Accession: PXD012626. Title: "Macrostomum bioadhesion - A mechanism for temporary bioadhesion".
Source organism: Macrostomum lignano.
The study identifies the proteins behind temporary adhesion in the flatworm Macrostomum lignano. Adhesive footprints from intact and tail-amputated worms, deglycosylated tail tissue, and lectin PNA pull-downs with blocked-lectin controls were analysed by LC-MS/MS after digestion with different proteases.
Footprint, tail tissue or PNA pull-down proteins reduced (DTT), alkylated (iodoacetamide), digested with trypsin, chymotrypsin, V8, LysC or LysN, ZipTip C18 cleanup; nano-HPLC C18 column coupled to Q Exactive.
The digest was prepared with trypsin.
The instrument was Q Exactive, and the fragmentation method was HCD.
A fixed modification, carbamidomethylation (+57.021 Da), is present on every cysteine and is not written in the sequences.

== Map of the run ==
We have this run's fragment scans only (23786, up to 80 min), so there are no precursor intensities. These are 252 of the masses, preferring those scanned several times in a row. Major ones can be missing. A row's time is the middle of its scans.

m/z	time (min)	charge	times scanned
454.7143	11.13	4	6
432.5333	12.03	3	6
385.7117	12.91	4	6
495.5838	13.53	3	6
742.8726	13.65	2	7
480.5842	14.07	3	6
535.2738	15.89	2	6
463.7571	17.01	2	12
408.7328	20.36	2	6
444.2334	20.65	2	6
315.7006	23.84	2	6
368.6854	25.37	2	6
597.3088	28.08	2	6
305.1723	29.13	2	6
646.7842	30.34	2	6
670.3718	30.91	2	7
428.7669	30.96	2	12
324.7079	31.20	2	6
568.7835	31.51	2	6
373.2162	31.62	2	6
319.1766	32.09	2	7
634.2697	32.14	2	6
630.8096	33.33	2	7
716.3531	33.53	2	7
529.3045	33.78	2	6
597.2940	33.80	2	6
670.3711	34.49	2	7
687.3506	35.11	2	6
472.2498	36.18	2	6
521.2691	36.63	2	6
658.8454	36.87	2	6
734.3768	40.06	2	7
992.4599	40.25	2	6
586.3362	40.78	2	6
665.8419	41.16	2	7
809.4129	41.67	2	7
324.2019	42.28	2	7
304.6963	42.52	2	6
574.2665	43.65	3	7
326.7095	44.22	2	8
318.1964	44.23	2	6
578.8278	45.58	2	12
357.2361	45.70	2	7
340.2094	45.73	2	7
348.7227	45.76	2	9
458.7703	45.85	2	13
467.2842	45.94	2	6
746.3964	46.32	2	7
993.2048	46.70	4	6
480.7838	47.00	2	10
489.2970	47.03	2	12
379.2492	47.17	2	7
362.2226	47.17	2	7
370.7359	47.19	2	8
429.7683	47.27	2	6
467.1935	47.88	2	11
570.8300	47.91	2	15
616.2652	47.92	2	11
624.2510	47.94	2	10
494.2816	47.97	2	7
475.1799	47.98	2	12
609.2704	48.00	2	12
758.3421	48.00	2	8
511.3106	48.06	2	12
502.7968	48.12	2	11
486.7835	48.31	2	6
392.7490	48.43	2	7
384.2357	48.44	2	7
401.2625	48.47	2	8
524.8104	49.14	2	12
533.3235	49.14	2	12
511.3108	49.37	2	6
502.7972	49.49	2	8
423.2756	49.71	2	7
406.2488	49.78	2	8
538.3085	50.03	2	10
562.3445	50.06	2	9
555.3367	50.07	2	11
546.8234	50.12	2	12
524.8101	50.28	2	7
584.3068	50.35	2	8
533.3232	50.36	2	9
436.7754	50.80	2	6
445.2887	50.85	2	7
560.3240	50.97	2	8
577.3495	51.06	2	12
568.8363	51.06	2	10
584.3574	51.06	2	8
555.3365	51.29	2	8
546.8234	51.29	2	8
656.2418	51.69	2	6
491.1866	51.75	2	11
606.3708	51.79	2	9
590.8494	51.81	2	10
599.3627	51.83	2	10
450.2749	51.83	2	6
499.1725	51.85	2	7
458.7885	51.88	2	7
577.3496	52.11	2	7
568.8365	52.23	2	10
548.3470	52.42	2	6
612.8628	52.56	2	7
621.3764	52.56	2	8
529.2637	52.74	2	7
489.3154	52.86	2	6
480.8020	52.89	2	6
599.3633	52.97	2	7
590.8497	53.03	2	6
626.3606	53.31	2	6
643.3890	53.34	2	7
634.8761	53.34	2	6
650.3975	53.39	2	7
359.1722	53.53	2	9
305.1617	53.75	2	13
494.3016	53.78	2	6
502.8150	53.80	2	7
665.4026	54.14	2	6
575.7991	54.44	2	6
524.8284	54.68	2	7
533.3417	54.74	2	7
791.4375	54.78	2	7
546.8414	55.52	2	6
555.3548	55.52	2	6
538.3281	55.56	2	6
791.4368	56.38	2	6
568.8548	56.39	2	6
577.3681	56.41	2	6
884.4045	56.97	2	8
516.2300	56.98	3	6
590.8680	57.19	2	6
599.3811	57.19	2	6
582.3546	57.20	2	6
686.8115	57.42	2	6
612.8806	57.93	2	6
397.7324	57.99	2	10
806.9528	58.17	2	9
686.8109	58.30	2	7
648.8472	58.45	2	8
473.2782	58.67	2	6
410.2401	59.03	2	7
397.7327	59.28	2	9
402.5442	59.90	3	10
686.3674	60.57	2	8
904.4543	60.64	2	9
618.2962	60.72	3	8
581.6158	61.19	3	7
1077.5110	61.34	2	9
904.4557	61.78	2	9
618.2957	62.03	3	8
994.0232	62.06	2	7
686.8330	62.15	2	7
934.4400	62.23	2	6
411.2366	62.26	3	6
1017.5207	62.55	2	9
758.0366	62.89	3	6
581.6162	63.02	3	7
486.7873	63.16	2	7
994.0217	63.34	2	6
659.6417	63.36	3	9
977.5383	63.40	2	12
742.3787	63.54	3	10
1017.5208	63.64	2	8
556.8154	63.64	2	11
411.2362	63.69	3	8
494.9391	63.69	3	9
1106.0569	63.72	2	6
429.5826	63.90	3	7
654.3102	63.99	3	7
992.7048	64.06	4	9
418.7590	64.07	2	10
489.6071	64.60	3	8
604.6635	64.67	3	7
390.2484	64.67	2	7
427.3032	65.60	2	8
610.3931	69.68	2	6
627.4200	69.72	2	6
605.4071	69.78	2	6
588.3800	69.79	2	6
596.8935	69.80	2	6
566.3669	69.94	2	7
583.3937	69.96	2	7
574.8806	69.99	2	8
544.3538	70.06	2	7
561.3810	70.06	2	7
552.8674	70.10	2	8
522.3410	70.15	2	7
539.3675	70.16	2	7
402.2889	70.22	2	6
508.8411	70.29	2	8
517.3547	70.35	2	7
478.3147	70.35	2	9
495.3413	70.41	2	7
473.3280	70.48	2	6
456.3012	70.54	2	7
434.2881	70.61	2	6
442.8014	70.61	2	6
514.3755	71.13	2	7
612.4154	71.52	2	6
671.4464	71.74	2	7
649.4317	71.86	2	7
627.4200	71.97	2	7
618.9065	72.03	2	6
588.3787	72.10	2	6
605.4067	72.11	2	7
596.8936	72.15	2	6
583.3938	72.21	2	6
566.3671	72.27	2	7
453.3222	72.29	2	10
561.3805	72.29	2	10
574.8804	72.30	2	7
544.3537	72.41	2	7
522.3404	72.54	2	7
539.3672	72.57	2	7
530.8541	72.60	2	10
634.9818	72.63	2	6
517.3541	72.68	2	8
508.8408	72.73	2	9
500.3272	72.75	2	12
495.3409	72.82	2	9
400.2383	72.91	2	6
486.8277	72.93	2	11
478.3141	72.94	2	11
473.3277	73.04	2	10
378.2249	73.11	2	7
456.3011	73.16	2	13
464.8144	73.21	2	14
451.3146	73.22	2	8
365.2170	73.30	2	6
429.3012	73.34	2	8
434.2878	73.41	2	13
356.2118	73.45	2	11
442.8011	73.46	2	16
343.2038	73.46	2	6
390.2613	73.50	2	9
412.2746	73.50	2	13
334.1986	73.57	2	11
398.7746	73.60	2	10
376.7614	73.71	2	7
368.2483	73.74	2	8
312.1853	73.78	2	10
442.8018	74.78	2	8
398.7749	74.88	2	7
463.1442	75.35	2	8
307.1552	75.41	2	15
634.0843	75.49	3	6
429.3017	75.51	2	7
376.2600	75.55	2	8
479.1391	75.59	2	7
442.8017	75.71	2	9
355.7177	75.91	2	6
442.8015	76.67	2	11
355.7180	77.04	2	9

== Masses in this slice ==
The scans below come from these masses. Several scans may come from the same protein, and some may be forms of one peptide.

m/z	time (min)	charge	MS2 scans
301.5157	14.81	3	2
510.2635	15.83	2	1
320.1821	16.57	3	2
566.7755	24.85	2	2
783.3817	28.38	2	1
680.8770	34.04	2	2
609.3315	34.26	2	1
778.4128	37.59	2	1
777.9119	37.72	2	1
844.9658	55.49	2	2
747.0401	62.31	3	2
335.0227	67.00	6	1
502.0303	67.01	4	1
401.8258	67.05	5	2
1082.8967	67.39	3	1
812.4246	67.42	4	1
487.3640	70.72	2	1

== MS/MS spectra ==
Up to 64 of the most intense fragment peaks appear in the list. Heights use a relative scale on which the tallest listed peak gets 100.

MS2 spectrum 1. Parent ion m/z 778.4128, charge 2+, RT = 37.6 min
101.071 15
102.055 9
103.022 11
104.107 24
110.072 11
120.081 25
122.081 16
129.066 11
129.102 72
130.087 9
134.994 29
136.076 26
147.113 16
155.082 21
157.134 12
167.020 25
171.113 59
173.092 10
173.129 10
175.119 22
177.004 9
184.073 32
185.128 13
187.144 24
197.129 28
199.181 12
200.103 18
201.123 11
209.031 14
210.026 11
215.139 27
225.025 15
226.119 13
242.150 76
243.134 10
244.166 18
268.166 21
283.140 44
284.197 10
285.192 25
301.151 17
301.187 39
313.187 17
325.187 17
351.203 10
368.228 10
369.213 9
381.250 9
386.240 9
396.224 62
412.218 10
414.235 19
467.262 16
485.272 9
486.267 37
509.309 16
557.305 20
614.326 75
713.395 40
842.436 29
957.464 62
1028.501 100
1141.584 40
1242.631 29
Interpreted peaks: 147.113 y(1); 244.166 y(2); 301.187 y(3); 486.267 y(5); 557.305 y(6); 614.326 y(7); 957.464 y(10); 1028.501 y(11); 1141.584 y(12); 1242.631 y(13); 171.113 b(2); 242.150 b(3); 313.187 b(4); 414.235 b(5); 129.102 y(1)-H2O; 130.087 y(1)-NH3; 412.218 y(4)-NH3; 396.224 b(5)-H2O; 509.309 b(6)-H2O; 285.192 a(4); 386.240 a(5); 129.066 GA internal; 155.082 GP internal; 157.134 LA-CO internal; 173.092 AT internal; 185.128 LA internal; 187.144 TL-CO internal; 197.129 TL-H2O internal; 200.103 GAA internal; 215.139 TL internal; 283.140 QGP internal; 301.151 GAAT internal; 101.071 imm. Q; 102.055 imm. E
Candidate sequences:
- IGAATLADEVGAGQGPK isolated at M+1 (prob. 99%)
From: Arf-GAP domain-containing protein (A0A1I8IHB4)

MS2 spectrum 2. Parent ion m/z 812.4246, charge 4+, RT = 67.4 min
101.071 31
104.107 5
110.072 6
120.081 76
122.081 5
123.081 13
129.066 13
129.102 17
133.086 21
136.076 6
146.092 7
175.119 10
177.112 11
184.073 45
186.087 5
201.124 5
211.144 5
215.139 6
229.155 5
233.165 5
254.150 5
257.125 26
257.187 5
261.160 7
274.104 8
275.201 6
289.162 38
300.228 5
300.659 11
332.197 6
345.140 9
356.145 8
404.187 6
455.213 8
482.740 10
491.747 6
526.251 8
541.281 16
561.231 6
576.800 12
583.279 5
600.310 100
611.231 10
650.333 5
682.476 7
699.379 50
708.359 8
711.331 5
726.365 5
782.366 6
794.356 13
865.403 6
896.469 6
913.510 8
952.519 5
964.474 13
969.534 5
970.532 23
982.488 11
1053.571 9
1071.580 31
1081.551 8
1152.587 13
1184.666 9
Interpreted peaks: 175.119 y(1); 289.162 y(3); 404.187 y(4); 600.310 y(6); 300.659 y(6)++; 699.379 y(7); 913.510 y(9); 970.532 y(10); 1071.580 y(11); 1184.666 y(12); 129.066 b(2); 257.125 b(3); 711.331 b(7); 782.366 b(8); 982.488 b(10); 1081.551 b(11); 1152.587 b(12); 583.279 y(6)-NH3; 952.519 y(10)-H2O; 1053.571 y(11)-H2O; 865.403 b(9)-H2O; 964.474 b(10)-H2O; 101.071 a(2); 186.087 GQ internal; 201.124 TV internal; 215.139 IT internal; 233.165 FL-CO internal; 261.160 FL internal; 274.104 ASD internal; 332.197 AFL internal; 345.140 ASDA internal; 356.145 PEE internal; 455.213 PEEV internal; 526.251 PEEVA internal; 120.081 imm. F
Candidate sequences:
- AGQPEEVATVVAFLASDAASFITGTIVPVDGGR isolated at M+1 (prob. 99%)
From: Uncharacterized protein (BOX15_Mlig004297g2, A0A267H3Q9)

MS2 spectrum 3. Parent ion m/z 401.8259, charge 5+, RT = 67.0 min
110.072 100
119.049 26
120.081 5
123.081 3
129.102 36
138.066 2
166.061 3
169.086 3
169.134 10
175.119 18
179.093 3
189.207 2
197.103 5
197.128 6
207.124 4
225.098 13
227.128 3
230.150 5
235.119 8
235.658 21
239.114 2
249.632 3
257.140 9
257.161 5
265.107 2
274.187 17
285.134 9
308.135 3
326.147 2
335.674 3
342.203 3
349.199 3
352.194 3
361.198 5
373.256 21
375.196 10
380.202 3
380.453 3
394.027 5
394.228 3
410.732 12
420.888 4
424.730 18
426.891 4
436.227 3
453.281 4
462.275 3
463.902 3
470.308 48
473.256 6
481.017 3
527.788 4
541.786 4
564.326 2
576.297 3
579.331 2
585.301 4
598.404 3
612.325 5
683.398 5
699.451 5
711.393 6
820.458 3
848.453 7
Interpreted peaks: 175.119 y(1); 274.187 y(2); 373.256 y(3); 470.308 y(4); 235.658 y(4)++; 598.404 y(5); 699.451 y(6); 462.275 y(8)++; 579.331 y(10)++; 285.134 b(2); 249.632 b(4)++; 375.196 b(7)++; 848.453 b(8); 424.730 b(8)++; 473.256 b(9)++; 541.786 b(10)++; 585.301 b(11)++; 436.227 b(12)+++; 257.161 y(2)-NH3; 453.281 y(4)-NH3; 576.297 b(11)-H2O++; 257.140 a(2); 820.458 a(8); 169.134 VP-CO internal; 197.103 HS-CO internal; 197.128 VP internal; 207.124 PH-CO internal; 225.098 HS internal; 230.150 TK internal; 235.119 PH internal; 239.114 HT internal; 308.135 SHT-H2O internal; 326.147 SHT internal; 361.198 FGR internal; 110.072 imm. H; 120.081 imm. F
Candidate sequences:
- HFGRPPGVPHSHTKPVVR (prob. 99%)
From: Ribosomal_L18e/L15P domain-containing protein (A0A1I8I5A4)

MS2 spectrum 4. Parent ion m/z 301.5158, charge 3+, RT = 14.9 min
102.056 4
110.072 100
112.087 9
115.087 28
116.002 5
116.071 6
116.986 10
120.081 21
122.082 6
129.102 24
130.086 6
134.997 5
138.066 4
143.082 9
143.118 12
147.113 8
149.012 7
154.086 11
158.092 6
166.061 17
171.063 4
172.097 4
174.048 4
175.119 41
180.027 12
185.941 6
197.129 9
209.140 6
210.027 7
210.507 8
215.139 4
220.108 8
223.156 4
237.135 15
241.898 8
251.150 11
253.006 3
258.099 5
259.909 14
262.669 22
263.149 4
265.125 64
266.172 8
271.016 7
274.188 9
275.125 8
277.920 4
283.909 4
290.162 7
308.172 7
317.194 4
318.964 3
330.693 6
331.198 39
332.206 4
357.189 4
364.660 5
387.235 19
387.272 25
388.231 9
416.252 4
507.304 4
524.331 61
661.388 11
Interpreted peaks: 175.119 y(1); 274.188 y(2); 387.272 y(3); 524.331 y(4); 262.669 y(4)++; 661.388 y(5); 331.198 y(5)++; 416.252 y(7)++; 143.082 b(2); 158.092 y(1)-NH3; 507.304 y(4)-NH3; 115.087 a(2); 209.140 VH-CO internal; 223.156 HL-CO internal; 237.135 VH internal; 251.150 HL internal; 275.125 HH internal; 308.172 AVH internal; 110.072 imm. H; 112.087 imm. R-NH3
Candidate sequences:
- AAVHHLVR (prob. 99%)
From: Dihydropteridine reductase (A0A1I8JGJ5)

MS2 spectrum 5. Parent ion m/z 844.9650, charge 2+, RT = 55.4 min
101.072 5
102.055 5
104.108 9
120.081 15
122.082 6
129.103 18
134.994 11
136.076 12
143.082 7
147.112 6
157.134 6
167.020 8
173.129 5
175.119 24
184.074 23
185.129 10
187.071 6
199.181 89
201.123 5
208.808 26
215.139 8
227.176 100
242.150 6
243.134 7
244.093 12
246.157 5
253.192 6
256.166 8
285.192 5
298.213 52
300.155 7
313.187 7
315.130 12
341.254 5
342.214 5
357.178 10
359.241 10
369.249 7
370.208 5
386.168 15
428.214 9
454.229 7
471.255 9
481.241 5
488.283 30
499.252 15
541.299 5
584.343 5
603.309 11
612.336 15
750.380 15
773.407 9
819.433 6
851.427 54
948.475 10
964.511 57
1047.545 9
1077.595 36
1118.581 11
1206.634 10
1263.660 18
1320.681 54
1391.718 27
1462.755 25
Interpreted peaks: 175.119 y(1); 246.157 y(2); 359.241 y(3); 488.283 y(4); 603.309 y(5); 750.380 y(6); 851.427 y(7); 964.511 y(8); 1077.595 y(9); 1206.634 y(10); 1263.660 y(11); 1320.681 y(12); 1391.718 y(13); 1462.755 y(14); 227.176 b(2); 298.213 b(3); 369.249 b(4); 612.336 b(7); 342.214 y(3)-NH3; 471.255 y(4)-NH3; 199.181 a(2); 341.254 a(4); 584.343 a(7); 143.082 AA internal; 157.134 LA-CO internal; 185.129 LA internal; 187.071 GE internal; 215.139 IT internal; 243.134 EI internal; 244.093 GGE internal; 256.166 LAA internal; 300.155 GEI internal; 313.187 LAAG internal; 315.130 AGGE internal; 357.178 GGEI internal; 102.055 imm. E; 120.081 imm. F
Candidate sequences:
- LLAAGGEIITFDELAR (prob. 99%)
From: Ribosomal_L18e/L15P domain-containing protein (A0A1I8I5A4)

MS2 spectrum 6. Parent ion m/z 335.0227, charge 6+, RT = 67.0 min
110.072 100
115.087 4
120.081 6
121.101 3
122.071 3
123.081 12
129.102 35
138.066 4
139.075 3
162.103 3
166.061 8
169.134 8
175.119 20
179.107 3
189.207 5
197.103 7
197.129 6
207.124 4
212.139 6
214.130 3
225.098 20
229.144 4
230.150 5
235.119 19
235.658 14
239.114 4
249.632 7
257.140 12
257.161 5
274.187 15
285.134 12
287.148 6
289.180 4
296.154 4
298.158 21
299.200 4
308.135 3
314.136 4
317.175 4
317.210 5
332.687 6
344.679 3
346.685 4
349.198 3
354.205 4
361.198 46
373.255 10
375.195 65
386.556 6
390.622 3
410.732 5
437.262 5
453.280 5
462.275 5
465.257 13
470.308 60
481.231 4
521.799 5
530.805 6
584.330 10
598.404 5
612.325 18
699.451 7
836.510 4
The same neutral mass as scan 3, at another charge and at about the same time. Recurring here: scan 3's y(1), y(2), y(3), y(4), y(4)++, y(5), y(6) and y(8)++.
Interpreted peaks: 175.119 y(1); 274.187 y(2); 373.255 y(3); 470.308 y(4); 235.658 y(4)++; 598.404 y(5); 699.451 y(6); 836.510 y(7); 462.275 y(8)++; 530.805 y(9)++; 354.205 y(9)+++; 386.556 y(10)+++; 285.134 b(2); 249.632 b(4)++; 298.158 b(5)++; 346.685 b(6)++; 375.195 b(7)++; 257.161 y(2)-NH3; 453.280 y(4)-NH3; 521.799 y(9)-H2O++; 481.231 b(4)-NH3; 257.140 a(2); 169.134 VP-CO internal; 197.103 HS-CO internal; 197.129 VP internal; 207.124 PH-CO internal; 212.139 TK-H2O internal; 214.130 GR internal; 225.098 HS internal; 230.150 TK internal; 235.119 PH internal; 239.114 HT internal; 361.198 FGR internal; 110.072 imm. H; 120.081 imm. F
Candidate sequences:
- HFGRPPGVPHSHTKPVVR (prob. 99%)
From: Ribosomal_L18e/L15P domain-containing protein (A0A1I8I5A4)

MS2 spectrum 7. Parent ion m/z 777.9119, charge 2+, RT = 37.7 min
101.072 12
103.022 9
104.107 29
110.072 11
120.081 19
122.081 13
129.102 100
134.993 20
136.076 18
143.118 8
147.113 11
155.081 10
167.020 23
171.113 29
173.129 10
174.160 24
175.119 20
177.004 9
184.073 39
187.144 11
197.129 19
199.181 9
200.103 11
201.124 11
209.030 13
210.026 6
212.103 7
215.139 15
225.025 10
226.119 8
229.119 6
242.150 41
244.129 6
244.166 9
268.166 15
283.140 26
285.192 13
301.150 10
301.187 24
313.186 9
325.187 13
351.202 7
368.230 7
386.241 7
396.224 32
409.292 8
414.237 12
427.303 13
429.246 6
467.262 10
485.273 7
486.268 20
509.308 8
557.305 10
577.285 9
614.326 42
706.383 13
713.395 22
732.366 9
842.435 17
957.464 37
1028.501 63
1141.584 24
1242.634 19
Interpreted peaks: 147.113 y(1); 244.166 y(2); 301.187 y(3); 429.246 y(4); 486.268 y(5); 557.305 y(6); 614.326 y(7); 957.464 y(10); 1028.501 y(11); 1141.584 y(12); 1242.634 y(13); 171.113 b(2); 242.150 b(3); 313.186 b(4); 414.237 b(5); 129.102 y(1)-H2O; 396.224 b(5)-H2O; 509.308 b(6)-H2O; 143.118 a(2); 285.192 a(4); 386.241 a(5); 155.081 GP internal; 187.144 TL-CO internal; 197.129 TL-H2O internal; 200.103 GAA internal; 201.124 EV-CO internal; 215.139 TL internal; 226.119 AAT-H2O internal; 229.119 EV internal; 244.129 AAT internal; 283.140 QGP internal; 301.150 GAAT internal; 101.072 imm. Q
Candidate sequences:
- IGAATLADEVGAGQGPK (prob. 99%)
From: Arf-GAP domain-containing protein (A0A1I8IHB4)

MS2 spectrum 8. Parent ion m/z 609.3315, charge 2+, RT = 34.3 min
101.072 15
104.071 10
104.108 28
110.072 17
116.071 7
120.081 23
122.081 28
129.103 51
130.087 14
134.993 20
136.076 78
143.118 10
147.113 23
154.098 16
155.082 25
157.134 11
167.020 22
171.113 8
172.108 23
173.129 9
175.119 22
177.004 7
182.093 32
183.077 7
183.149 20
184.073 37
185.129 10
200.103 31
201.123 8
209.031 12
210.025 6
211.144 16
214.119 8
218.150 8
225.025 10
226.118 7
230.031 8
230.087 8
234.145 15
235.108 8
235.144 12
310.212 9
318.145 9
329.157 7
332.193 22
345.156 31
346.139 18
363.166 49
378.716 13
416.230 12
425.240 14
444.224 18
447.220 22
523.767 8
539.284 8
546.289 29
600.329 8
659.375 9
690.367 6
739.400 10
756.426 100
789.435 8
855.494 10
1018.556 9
Interpreted peaks: 147.113 y(1); 218.150 y(2); 332.193 y(3); 447.220 y(4); 546.289 y(5); 659.375 y(6); 756.426 y(7); 378.716 y(7)++; 855.494 y(8); 1018.556 y(9); 200.103 b(2); 363.166 b(3); 129.103 y(1)-H2O; 130.087 y(1)-NH3; 201.123 y(2)-NH3; 739.400 y(7)-NH3; 182.093 b(2)-H2O; 183.077 b(2)-NH3; 345.156 b(3)-H2O; 346.139 b(3)-NH3; 444.224 b(4)-H2O; 101.072 a(1); 172.108 a(2); 600.329 prec-H2O++; 183.149 PI-CO internal; 211.144 PI internal; 235.108 AY internal; 310.212 VPI internal; 425.240 PIVD internal; 539.284 PIVDN internal; 136.076 imm. Y
Candidate sequences:
- QAYVPIVDNAK (prob. 99%)
From: CUB domain-containing protein (BOX15_Mlig009601g1, A0A267ER47)

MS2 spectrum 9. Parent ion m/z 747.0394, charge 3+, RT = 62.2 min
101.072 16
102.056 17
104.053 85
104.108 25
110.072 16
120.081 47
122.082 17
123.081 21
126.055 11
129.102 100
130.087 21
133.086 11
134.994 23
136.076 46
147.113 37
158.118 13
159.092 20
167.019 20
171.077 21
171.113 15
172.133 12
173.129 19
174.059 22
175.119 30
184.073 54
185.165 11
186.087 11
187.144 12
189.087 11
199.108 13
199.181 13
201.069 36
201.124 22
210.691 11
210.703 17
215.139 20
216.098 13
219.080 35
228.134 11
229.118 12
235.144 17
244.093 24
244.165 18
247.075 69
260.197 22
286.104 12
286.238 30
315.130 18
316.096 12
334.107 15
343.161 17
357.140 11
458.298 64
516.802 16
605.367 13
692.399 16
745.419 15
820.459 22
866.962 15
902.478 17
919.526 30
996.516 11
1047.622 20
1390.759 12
Interpreted peaks: -
Candidate sequences: no confident match

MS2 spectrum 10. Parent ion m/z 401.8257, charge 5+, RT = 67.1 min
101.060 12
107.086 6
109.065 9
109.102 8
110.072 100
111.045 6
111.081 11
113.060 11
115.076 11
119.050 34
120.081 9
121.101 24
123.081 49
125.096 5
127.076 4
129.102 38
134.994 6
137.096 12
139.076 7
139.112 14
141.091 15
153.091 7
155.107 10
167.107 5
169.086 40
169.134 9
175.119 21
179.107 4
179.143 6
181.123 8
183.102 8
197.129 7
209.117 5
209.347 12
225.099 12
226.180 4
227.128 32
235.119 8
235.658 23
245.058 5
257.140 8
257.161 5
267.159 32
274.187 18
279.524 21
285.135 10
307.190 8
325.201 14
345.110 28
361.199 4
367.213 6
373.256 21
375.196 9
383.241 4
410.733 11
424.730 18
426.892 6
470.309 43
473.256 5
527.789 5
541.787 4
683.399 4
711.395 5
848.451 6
The same neutral mass as scan 6, in a different charge state and at about the same time. Recurring here: that scan's b(2), b(7)++, y(1), y(2), y(3), y(4) and y(4)++.
Interpreted peaks: 175.119 y(1); 274.187 y(2); 373.256 y(3); 470.309 y(4); 235.658 y(4)++; 285.135 b(2); 375.196 b(7)++; 848.451 b(8); 424.730 b(8)++; 473.256 b(9)++; 541.787 b(10)++; 257.161 y(2)-NH3; 257.140 a(2); 361.199 FGR internal; 110.072 imm. H; 120.081 imm. F
Candidate sequences:
- HFGRPPGVPHSHTKPVVR (prob. 99%)
From: Ribosomal_L18e/L15P domain-containing protein (A0A1I8I5A4)

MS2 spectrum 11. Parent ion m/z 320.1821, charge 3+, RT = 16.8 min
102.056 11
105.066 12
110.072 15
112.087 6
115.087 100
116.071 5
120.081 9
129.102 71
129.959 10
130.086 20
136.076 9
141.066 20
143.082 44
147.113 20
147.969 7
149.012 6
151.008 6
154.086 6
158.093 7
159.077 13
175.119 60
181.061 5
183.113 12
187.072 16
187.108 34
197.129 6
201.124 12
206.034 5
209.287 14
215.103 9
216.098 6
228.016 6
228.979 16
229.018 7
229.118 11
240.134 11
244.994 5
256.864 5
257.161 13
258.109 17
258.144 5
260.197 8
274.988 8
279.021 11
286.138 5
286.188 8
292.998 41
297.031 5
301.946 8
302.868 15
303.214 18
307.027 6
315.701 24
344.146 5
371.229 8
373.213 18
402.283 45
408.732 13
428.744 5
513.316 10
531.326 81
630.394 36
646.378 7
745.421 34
Interpreted peaks: 175.119 y(1); 303.214 y(2); 402.283 y(3); 531.326 y(4); 630.394 y(5); 315.701 y(5)++; 745.421 y(6); 373.213 y(6)++; 408.732 y(7)++; 143.082 b(2); 158.093 y(1)-NH3; 286.188 y(2)-NH3; 513.316 y(4)-H2O; 257.161 y(4)-H2O++; 115.087 a(2); 159.077 AD-CO internal; 187.072 AD internal; 187.108 DV-CO internal; 201.124 VE-CO internal; 215.103 DV internal; 229.118 VE internal; 258.109 AAD internal; 286.138 ADV internal; 344.146 DVE internal; 102.056 imm. E; 112.087 imm. R-NH3
Candidate sequences:
- AAADVEVKR (prob. 99%)
From: Voltage-dependent anion-selective channel (A0A1I8GDJ2)

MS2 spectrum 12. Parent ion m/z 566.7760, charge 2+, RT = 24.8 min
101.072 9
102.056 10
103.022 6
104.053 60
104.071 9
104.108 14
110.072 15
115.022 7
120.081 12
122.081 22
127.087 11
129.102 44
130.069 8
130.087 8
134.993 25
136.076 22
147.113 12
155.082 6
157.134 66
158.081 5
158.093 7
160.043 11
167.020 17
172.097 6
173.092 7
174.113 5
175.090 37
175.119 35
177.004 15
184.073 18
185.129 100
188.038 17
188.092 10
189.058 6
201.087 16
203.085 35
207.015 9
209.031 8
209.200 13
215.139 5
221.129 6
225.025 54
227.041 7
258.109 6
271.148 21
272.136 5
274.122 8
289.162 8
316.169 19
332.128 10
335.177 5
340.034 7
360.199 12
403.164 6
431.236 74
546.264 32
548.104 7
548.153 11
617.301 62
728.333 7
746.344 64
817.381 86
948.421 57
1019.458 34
Interpreted peaks: 175.119 y(1); 289.162 y(2); 360.199 y(3); 431.236 y(4); 546.264 y(5); 617.301 y(6); 746.344 y(7); 817.381 y(8); 948.421 y(9); 1019.458 y(10); 185.129 b(2); 316.169 b(3); 158.093 y(1)-NH3; 272.136 y(2)-NH3; 728.333 y(7)-H2O; 157.134 a(2); 173.092 AE-CO internal; 175.090 AM-CO internal; 201.087 AE internal; 203.085 AM internal; 258.109 ADA internal; 274.122 AMA internal; 332.128 MAE internal; 403.164 AMAE internal; 102.056 imm. E; 104.053 imm. M
Candidate sequences:
- IAMAEADAANR (prob. 99%)
From: Arf-GAP domain-containing protein (A0A1I8IHB4)

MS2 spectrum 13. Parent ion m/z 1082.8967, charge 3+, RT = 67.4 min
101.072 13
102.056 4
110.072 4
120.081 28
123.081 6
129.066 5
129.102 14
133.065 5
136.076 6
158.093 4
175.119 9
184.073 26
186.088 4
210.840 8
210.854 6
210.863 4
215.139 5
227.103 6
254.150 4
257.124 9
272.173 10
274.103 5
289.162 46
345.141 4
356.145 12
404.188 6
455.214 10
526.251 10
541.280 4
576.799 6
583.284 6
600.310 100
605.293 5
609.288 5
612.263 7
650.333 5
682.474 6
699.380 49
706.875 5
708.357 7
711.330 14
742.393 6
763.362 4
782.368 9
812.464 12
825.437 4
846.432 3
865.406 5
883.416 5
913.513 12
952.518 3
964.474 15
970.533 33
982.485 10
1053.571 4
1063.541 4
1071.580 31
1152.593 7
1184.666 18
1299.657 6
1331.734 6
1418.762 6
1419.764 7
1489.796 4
Interpreted peaks: 175.119 y(1); 289.162 y(3); 404.188 y(4); 600.310 y(6); 699.380 y(7); 812.464 y(8); 913.513 y(9); 970.533 y(10); 1071.580 y(11); 1184.666 y(12); 1331.734 y(13); 1418.762 y(14); 1489.796 y(15); 129.066 b(2); 257.124 b(3); 612.263 b(6); 711.330 b(7); 782.368 b(8); 883.416 b(9); 982.485 b(10); 1152.593 b(12); 1299.657 b(13); 158.093 y(1)-NH3; 583.284 y(6)-NH3; 952.518 y(10)-H2O; 1053.571 y(11)-H2O; 865.406 b(9)-H2O; 964.474 b(10)-H2O; 1063.541 b(11)-H2O; 101.072 a(2); 186.088 GQ internal; 215.139 IT internal; 227.103 PE internal; 274.103 ASD internal; 345.141 ASDA internal; 356.145 PEE internal; 455.214 PEEV internal; 526.251 PEEVA internal; 102.056 imm. E; 120.081 imm. F; 1419.764 y(14) 13C
Candidate sequences:
- AGQPEEVATVVAFLASDAASFITGTIVPVDGGR isolated at M+1 (prob. 99%)
From: Uncharacterized protein (BOX15_Mlig004297g2, A0A267H3Q9)

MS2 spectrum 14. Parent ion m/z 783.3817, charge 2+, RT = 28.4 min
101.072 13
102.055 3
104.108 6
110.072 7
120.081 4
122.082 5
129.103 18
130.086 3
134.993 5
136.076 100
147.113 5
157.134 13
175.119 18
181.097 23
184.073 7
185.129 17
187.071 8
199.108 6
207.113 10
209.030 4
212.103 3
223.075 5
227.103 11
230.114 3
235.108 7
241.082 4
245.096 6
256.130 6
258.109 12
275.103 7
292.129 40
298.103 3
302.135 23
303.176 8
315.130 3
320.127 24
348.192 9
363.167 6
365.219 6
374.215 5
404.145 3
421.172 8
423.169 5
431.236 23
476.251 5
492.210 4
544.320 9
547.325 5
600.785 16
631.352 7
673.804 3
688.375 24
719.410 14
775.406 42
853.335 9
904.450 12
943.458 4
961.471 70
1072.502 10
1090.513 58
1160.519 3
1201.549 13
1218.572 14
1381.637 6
Interpreted peaks: 175.119 y(1); 303.176 y(2); 374.215 y(3); 431.236 y(4); 544.320 y(5); 631.352 y(6); 688.375 y(7); 775.406 y(8); 904.450 y(9); 961.471 y(10); 1090.513 y(11); 1218.572 y(12); 1381.637 y(13); 185.129 b(2); 348.192 b(3); 476.251 b(4); 943.458 y(10)-H2O; 1072.502 y(11)-H2O; 1201.549 y(12)-NH3; 600.785 y(12)-H2O++; 157.134 a(2); 187.071 EG internal; 207.113 AY-CO internal; 230.114 QE-CO internal; 235.108 AY internal; 258.109 QE internal; 292.129 YQ internal; 315.130 QEG internal; 363.167 AYQ internal; 421.172 YQE internal; 492.210 AYQE internal; 101.072 imm. Q; 102.055 imm. E; 136.076 imm. Y
Candidate sequences:
- LAYQEGESGSLGAQR (prob. 99%)
From: Arf-GAP domain-containing protein (A0A1I8IHB4)

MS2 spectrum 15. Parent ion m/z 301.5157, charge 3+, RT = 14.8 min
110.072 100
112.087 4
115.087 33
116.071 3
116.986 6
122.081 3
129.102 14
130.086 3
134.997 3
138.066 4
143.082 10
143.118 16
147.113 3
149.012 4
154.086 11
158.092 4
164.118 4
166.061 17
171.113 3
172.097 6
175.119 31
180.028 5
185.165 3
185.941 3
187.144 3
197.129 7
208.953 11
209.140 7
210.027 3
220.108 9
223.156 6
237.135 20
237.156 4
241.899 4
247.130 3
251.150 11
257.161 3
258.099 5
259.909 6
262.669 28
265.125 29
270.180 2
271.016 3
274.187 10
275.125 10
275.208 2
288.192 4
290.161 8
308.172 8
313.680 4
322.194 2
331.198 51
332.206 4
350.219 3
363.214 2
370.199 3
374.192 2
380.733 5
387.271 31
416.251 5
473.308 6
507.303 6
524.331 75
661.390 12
The same precursor as scan 4 and at about the same time. Shared peaks include that scan's y(1), y(2), y(3), y(4), y(4)++, y(5), y(5)++ and y(7)++.
Interpreted peaks: 175.119 y(1); 274.187 y(2); 387.271 y(3); 524.331 y(4); 262.669 y(4)++; 661.390 y(5); 331.198 y(5)++; 380.733 y(6)++; 416.251 y(7)++; 143.082 b(2); 158.092 y(1)-NH3; 257.161 y(2)-NH3; 507.303 y(4)-NH3; 115.087 a(2); 143.118 AV-CO internal; 171.113 AV internal; 209.140 VH-CO internal; 223.156 HL-CO internal; 237.135 VH internal; 247.130 HH-CO internal; 251.150 HL internal; 275.125 HH internal; 308.172 AVH internal; 350.219 HLV internal; 374.192 VHH internal; 110.072 imm. H; 112.087 imm. R-NH3
Candidate sequences:
- AAVHHLVR (prob. 99%)
From: Dihydropteridine reductase (A0A1I8JGJ5)

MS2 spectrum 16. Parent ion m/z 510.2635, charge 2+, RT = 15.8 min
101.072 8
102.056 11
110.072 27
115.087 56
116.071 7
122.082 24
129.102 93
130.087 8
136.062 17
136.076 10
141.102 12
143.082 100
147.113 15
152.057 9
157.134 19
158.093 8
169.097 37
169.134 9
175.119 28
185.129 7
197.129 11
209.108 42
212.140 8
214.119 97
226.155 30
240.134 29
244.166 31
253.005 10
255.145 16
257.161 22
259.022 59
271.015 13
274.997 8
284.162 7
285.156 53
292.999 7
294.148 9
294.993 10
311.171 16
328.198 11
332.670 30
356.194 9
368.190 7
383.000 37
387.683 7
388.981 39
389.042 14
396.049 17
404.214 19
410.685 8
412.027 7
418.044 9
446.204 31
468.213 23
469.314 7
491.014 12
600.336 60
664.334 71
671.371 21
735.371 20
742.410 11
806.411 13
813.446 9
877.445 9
Interpreted peaks: 147.113 y(1); 294.148 y(2); 468.213 y(4); 664.334 y(6); 332.670 y(6)++; 735.371 y(7); 368.190 y(7)++; 806.411 y(8); 877.445 y(9); 143.082 b(2); 214.119 b(3); 285.156 b(4); 356.194 b(5); 129.102 y(1)-H2O; 130.087 y(1)-NH3; 404.214 y(4)-CH4SO; 600.336 y(6)-CH4SO; 671.371 y(7)-CH4SO; 742.410 y(8)-CH4SO; 813.446 y(9)-CH4SO; 115.087 a(2); 257.161 a(4); 328.198 a(5); 240.134 AAP internal; 284.162 PVS internal; 311.171 AAAP internal
Candidate sequences:
- AAAAAPVSSM(ox)K (prob. 99%)
From: Arf-GAP domain-containing protein (A0A1I8IHB4)

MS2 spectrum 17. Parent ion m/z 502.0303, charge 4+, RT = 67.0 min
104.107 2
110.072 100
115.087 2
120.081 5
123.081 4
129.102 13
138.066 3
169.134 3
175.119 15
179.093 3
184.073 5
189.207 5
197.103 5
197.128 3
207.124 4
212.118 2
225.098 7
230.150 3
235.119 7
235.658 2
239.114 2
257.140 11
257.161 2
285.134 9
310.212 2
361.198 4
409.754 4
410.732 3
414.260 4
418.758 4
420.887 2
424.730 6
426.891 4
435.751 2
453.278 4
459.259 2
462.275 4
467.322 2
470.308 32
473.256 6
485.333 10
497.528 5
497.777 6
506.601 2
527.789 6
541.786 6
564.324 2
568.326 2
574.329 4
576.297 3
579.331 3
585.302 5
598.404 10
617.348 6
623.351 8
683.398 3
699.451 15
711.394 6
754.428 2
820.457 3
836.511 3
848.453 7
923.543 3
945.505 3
The same neutral mass as scan 10, at another charge and at about the same time. Shared peaks include scan 10's b(2), b(8), b(8)++, b(9)++, b(10)++, y(1), y(4) and y(4)++.
Interpreted peaks: 175.119 y(1); 470.308 y(4); 235.658 y(4)++; 598.404 y(5); 699.451 y(6); 836.511 y(7); 418.758 y(7)++; 923.543 y(8); 462.275 y(8)++; 579.331 y(10)++; 754.428 y(14)++; 574.329 y(16)+++; 623.351 y(17)+++; 285.134 b(2); 848.453 b(8); 424.730 b(8)++; 945.505 b(9); 473.256 b(9)++; 541.786 b(10)++; 585.302 b(11)++; 257.161 y(2)-NH3; 453.278 y(4)-NH3; 409.754 y(7)-H2O++; 576.297 b(11)-H2O++; 257.140 a(2); 820.457 a(8); 497.528 prec-H2O++++; 497.777 prec-NH3++++; 169.134 VP-CO internal; 197.103 HS-CO internal; 197.128 VP internal; 207.124 PH-CO internal; 225.098 HS internal; 230.150 TK internal; 235.119 PH internal; 239.114 HT internal; 361.198 FGR internal; 110.072 imm. H; 120.081 imm. F
Candidate sequences:
- HFGRPPGVPHSHTKPVVR (prob. 99%)
From: Ribosomal_L18e/L15P domain-containing protein (A0A1I8I5A4)

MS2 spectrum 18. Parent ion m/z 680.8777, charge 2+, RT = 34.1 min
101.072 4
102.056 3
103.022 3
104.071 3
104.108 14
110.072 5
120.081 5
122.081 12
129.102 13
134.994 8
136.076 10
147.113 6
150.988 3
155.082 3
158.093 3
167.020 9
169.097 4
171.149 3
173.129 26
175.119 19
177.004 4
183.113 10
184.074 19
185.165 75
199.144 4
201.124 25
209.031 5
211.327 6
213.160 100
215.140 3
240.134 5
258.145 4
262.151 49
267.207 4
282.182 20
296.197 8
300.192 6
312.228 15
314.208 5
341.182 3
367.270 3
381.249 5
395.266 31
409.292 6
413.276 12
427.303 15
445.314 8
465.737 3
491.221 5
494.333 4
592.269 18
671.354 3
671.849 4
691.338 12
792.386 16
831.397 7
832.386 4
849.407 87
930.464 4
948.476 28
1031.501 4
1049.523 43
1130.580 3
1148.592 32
Interpreted peaks: 175.119 y(1); 262.151 y(2); 491.221 y(4); 592.269 y(5); 691.338 y(6); 792.386 y(7); 849.407 y(8); 948.476 y(9); 1049.523 y(10); 1148.592 y(11); 213.160 b(2); 312.228 b(3); 413.276 b(4); 158.093 y(1)-NH3; 831.397 y(8)-H2O; 832.386 y(8)-NH3; 930.464 y(9)-H2O; 465.737 y(9)-H2O++; 1130.580 y(11)-H2O; 395.266 b(4)-H2O; 494.333 b(5)-H2O; 185.165 a(2); 171.149 VV-CO internal; 173.129 VT-CO internal; 183.113 VT-H2O internal; 199.144 VV internal; 201.124 VT internal; 240.134 TVG-H2O internal; 258.145 TVG internal; 282.182 VVT-H2O internal; 300.192 VVT internal
Candidate sequences:
- IVVTVGTVTNDSR (prob. 99%)
From: Ribosomal_L18e/L15P domain-containing protein (A0A1I8I5A4)

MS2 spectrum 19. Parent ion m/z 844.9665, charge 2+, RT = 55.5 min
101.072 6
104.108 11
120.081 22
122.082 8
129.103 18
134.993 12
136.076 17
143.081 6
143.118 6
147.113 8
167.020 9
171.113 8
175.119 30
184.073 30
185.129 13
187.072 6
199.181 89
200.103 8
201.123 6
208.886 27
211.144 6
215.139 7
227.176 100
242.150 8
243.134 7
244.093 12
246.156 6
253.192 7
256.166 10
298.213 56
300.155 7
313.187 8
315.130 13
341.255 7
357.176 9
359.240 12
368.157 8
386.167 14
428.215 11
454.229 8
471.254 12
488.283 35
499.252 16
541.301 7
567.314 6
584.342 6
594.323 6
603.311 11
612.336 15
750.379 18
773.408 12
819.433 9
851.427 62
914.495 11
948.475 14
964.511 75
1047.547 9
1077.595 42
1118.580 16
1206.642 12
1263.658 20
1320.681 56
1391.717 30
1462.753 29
The same precursor as scan 5 and at about the same time. Shared peaks include scan 5's y(7), y(8), y(9), y(10), y(11), y(12), y(13) and y(14).
Interpreted peaks: 175.119 y(1); 246.156 y(2); 359.240 y(3); 488.283 y(4); 603.311 y(5); 750.379 y(6); 851.427 y(7); 964.511 y(8); 1077.595 y(9); 1206.642 y(10); 1263.658 y(11); 1320.681 y(12); 1391.717 y(13); 1462.753 y(14); 227.176 b(2); 298.213 b(3); 612.336 b(7); 471.254 y(4)-NH3; 594.323 b(7)-H2O; 199.181 a(2); 584.342 a(7); 143.081 AA internal; 185.129 LA internal; 187.072 GE internal; 200.103 AAG internal; 215.139 IT internal; 243.134 EI internal; 244.093 GGE internal; 256.166 LAA internal; 300.155 GEI internal; 313.187 LAAG internal; 315.130 AGGE internal; 357.176 GGEI internal; 120.081 imm. F
Candidate sequences:
- LLAAGGEIITFDELAR (prob. 99%)
From: Ribosomal_L18e/L15P domain-containing protein (A0A1I8I5A4)

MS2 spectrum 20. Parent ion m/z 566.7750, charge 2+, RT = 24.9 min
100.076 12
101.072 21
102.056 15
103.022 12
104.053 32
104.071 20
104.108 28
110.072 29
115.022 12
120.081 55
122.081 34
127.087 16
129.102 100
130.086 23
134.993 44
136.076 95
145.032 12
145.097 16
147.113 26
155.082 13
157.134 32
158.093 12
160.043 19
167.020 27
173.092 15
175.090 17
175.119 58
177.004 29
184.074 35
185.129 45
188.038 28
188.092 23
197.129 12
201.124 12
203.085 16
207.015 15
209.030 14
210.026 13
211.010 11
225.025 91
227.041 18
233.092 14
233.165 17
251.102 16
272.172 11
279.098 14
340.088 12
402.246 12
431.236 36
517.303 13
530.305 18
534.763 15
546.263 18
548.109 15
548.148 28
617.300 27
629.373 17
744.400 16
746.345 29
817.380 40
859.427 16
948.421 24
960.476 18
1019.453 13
Same precursor as scan 12 and at about the same time. The peaks in common include that scan's y(1), y(4), y(5), y(6), y(7), y(8), y(9) and y(10).
Interpreted peaks: 175.119 y(1); 431.236 y(4); 546.263 y(5); 617.300 y(6); 746.345 y(7); 817.380 y(8); 948.421 y(9); 1019.453 y(10); 185.129 b(2); 158.093 y(1)-NH3; 157.134 a(2); 102.056 imm. E; 104.053 imm. M
Candidate sequences:
- IAMAEADAANR (prob. 99%)
From: Arf-GAP domain-containing protein (A0A1I8IHB4)

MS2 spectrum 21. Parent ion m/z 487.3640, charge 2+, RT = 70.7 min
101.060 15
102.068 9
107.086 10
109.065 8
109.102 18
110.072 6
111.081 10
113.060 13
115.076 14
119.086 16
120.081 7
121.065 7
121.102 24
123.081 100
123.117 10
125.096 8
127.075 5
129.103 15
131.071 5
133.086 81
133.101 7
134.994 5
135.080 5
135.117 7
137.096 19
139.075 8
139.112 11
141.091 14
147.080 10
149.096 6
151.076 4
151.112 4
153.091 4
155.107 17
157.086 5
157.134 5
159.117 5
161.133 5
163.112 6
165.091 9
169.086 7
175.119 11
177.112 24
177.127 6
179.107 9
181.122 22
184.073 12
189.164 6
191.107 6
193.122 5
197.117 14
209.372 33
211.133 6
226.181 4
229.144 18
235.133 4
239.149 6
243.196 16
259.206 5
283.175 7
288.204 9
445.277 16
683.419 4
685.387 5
Interpreted peaks: -
Candidate sequences: unidentified

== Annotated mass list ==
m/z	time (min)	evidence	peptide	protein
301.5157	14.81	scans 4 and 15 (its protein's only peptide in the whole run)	AAVHHLVR	Dihydropteridine reductase (A0A1I8JGJ5) (rests on one peptide)
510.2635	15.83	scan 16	AAAAAPVSSM(ox)K	Arf-GAP domain-containing protein (A0A1I8IHB4)
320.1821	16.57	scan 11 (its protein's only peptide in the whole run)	AAADVEVKR	Voltage-dependent anion-selective channel (A0A1I8GDJ2) (rests on one peptide)
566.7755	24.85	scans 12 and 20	IAMAEADAANR	Arf-GAP domain-containing protein (A0A1I8IHB4)
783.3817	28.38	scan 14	LAYQEGESGSLGAQR	Arf-GAP domain-containing protein (A0A1I8IHB4)
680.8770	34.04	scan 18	IVVTVGTVTNDSR	Ribosomal_L18e/L15P domain-containing protein (A0A1I8I5A4)
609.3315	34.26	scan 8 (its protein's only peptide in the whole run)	QAYVPIVDNAK	CUB domain-containing protein (A0A267ER47) (rests on one peptide)
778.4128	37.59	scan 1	IGAATLADEVGAGQGPK isolated at M+1	Arf-GAP domain-containing protein (A0A1I8IHB4)
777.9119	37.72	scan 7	IGAATLADEVGAGQGPK	Arf-GAP domain-containing protein (A0A1I8IHB4)
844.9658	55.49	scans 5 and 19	LLAAGGEIITFDELAR	Ribosomal_L18e/L15P domain-containing protein (A0A1I8I5A4)
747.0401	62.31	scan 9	unknown	-
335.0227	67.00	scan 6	HFGRPPGVPHSHTKPVVR	Ribosomal_L18e/L15P domain-containing protein (A0A1I8I5A4)
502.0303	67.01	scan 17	HFGRPPGVPHSHTKPVVR	Ribosomal_L18e/L15P domain-containing protein (A0A1I8I5A4)
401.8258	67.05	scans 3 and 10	HFGRPPGVPHSHTKPVVR	Ribosomal_L18e/L15P domain-containing protein (A0A1I8I5A4)
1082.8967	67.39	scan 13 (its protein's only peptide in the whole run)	AGQPEEVATVVAFLASDAASFITGTIVPVDGGR isolated at M+1	Uncharacterized protein (A0A267H3Q9) (rests on one peptide)
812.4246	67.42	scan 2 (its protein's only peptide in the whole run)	AGQPEEVATVVAFLASDAASFITGTIVPVDGGR isolated at M+1	Uncharacterized protein (A0A267H3Q9) (rests on one peptide)
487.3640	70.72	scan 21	unknown	-

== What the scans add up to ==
- Scans 1, 7, 12, 14, 16 and 20: 4 peptides of Arf-GAP domain-containing protein (A0A1I8IHB4). These scans cover residues 346-362, 374-384, 430-440 and 452-466 of its 622 residues.
- Scans 3, 5, 6, 10, 17, 18 and 19: 3 peptides of Ribosomal_L18e/L15P domain-containing protein (A0A1I8I5A4). These scans cover residues 79-91, 113-128 and 150-167 of its 187 residues.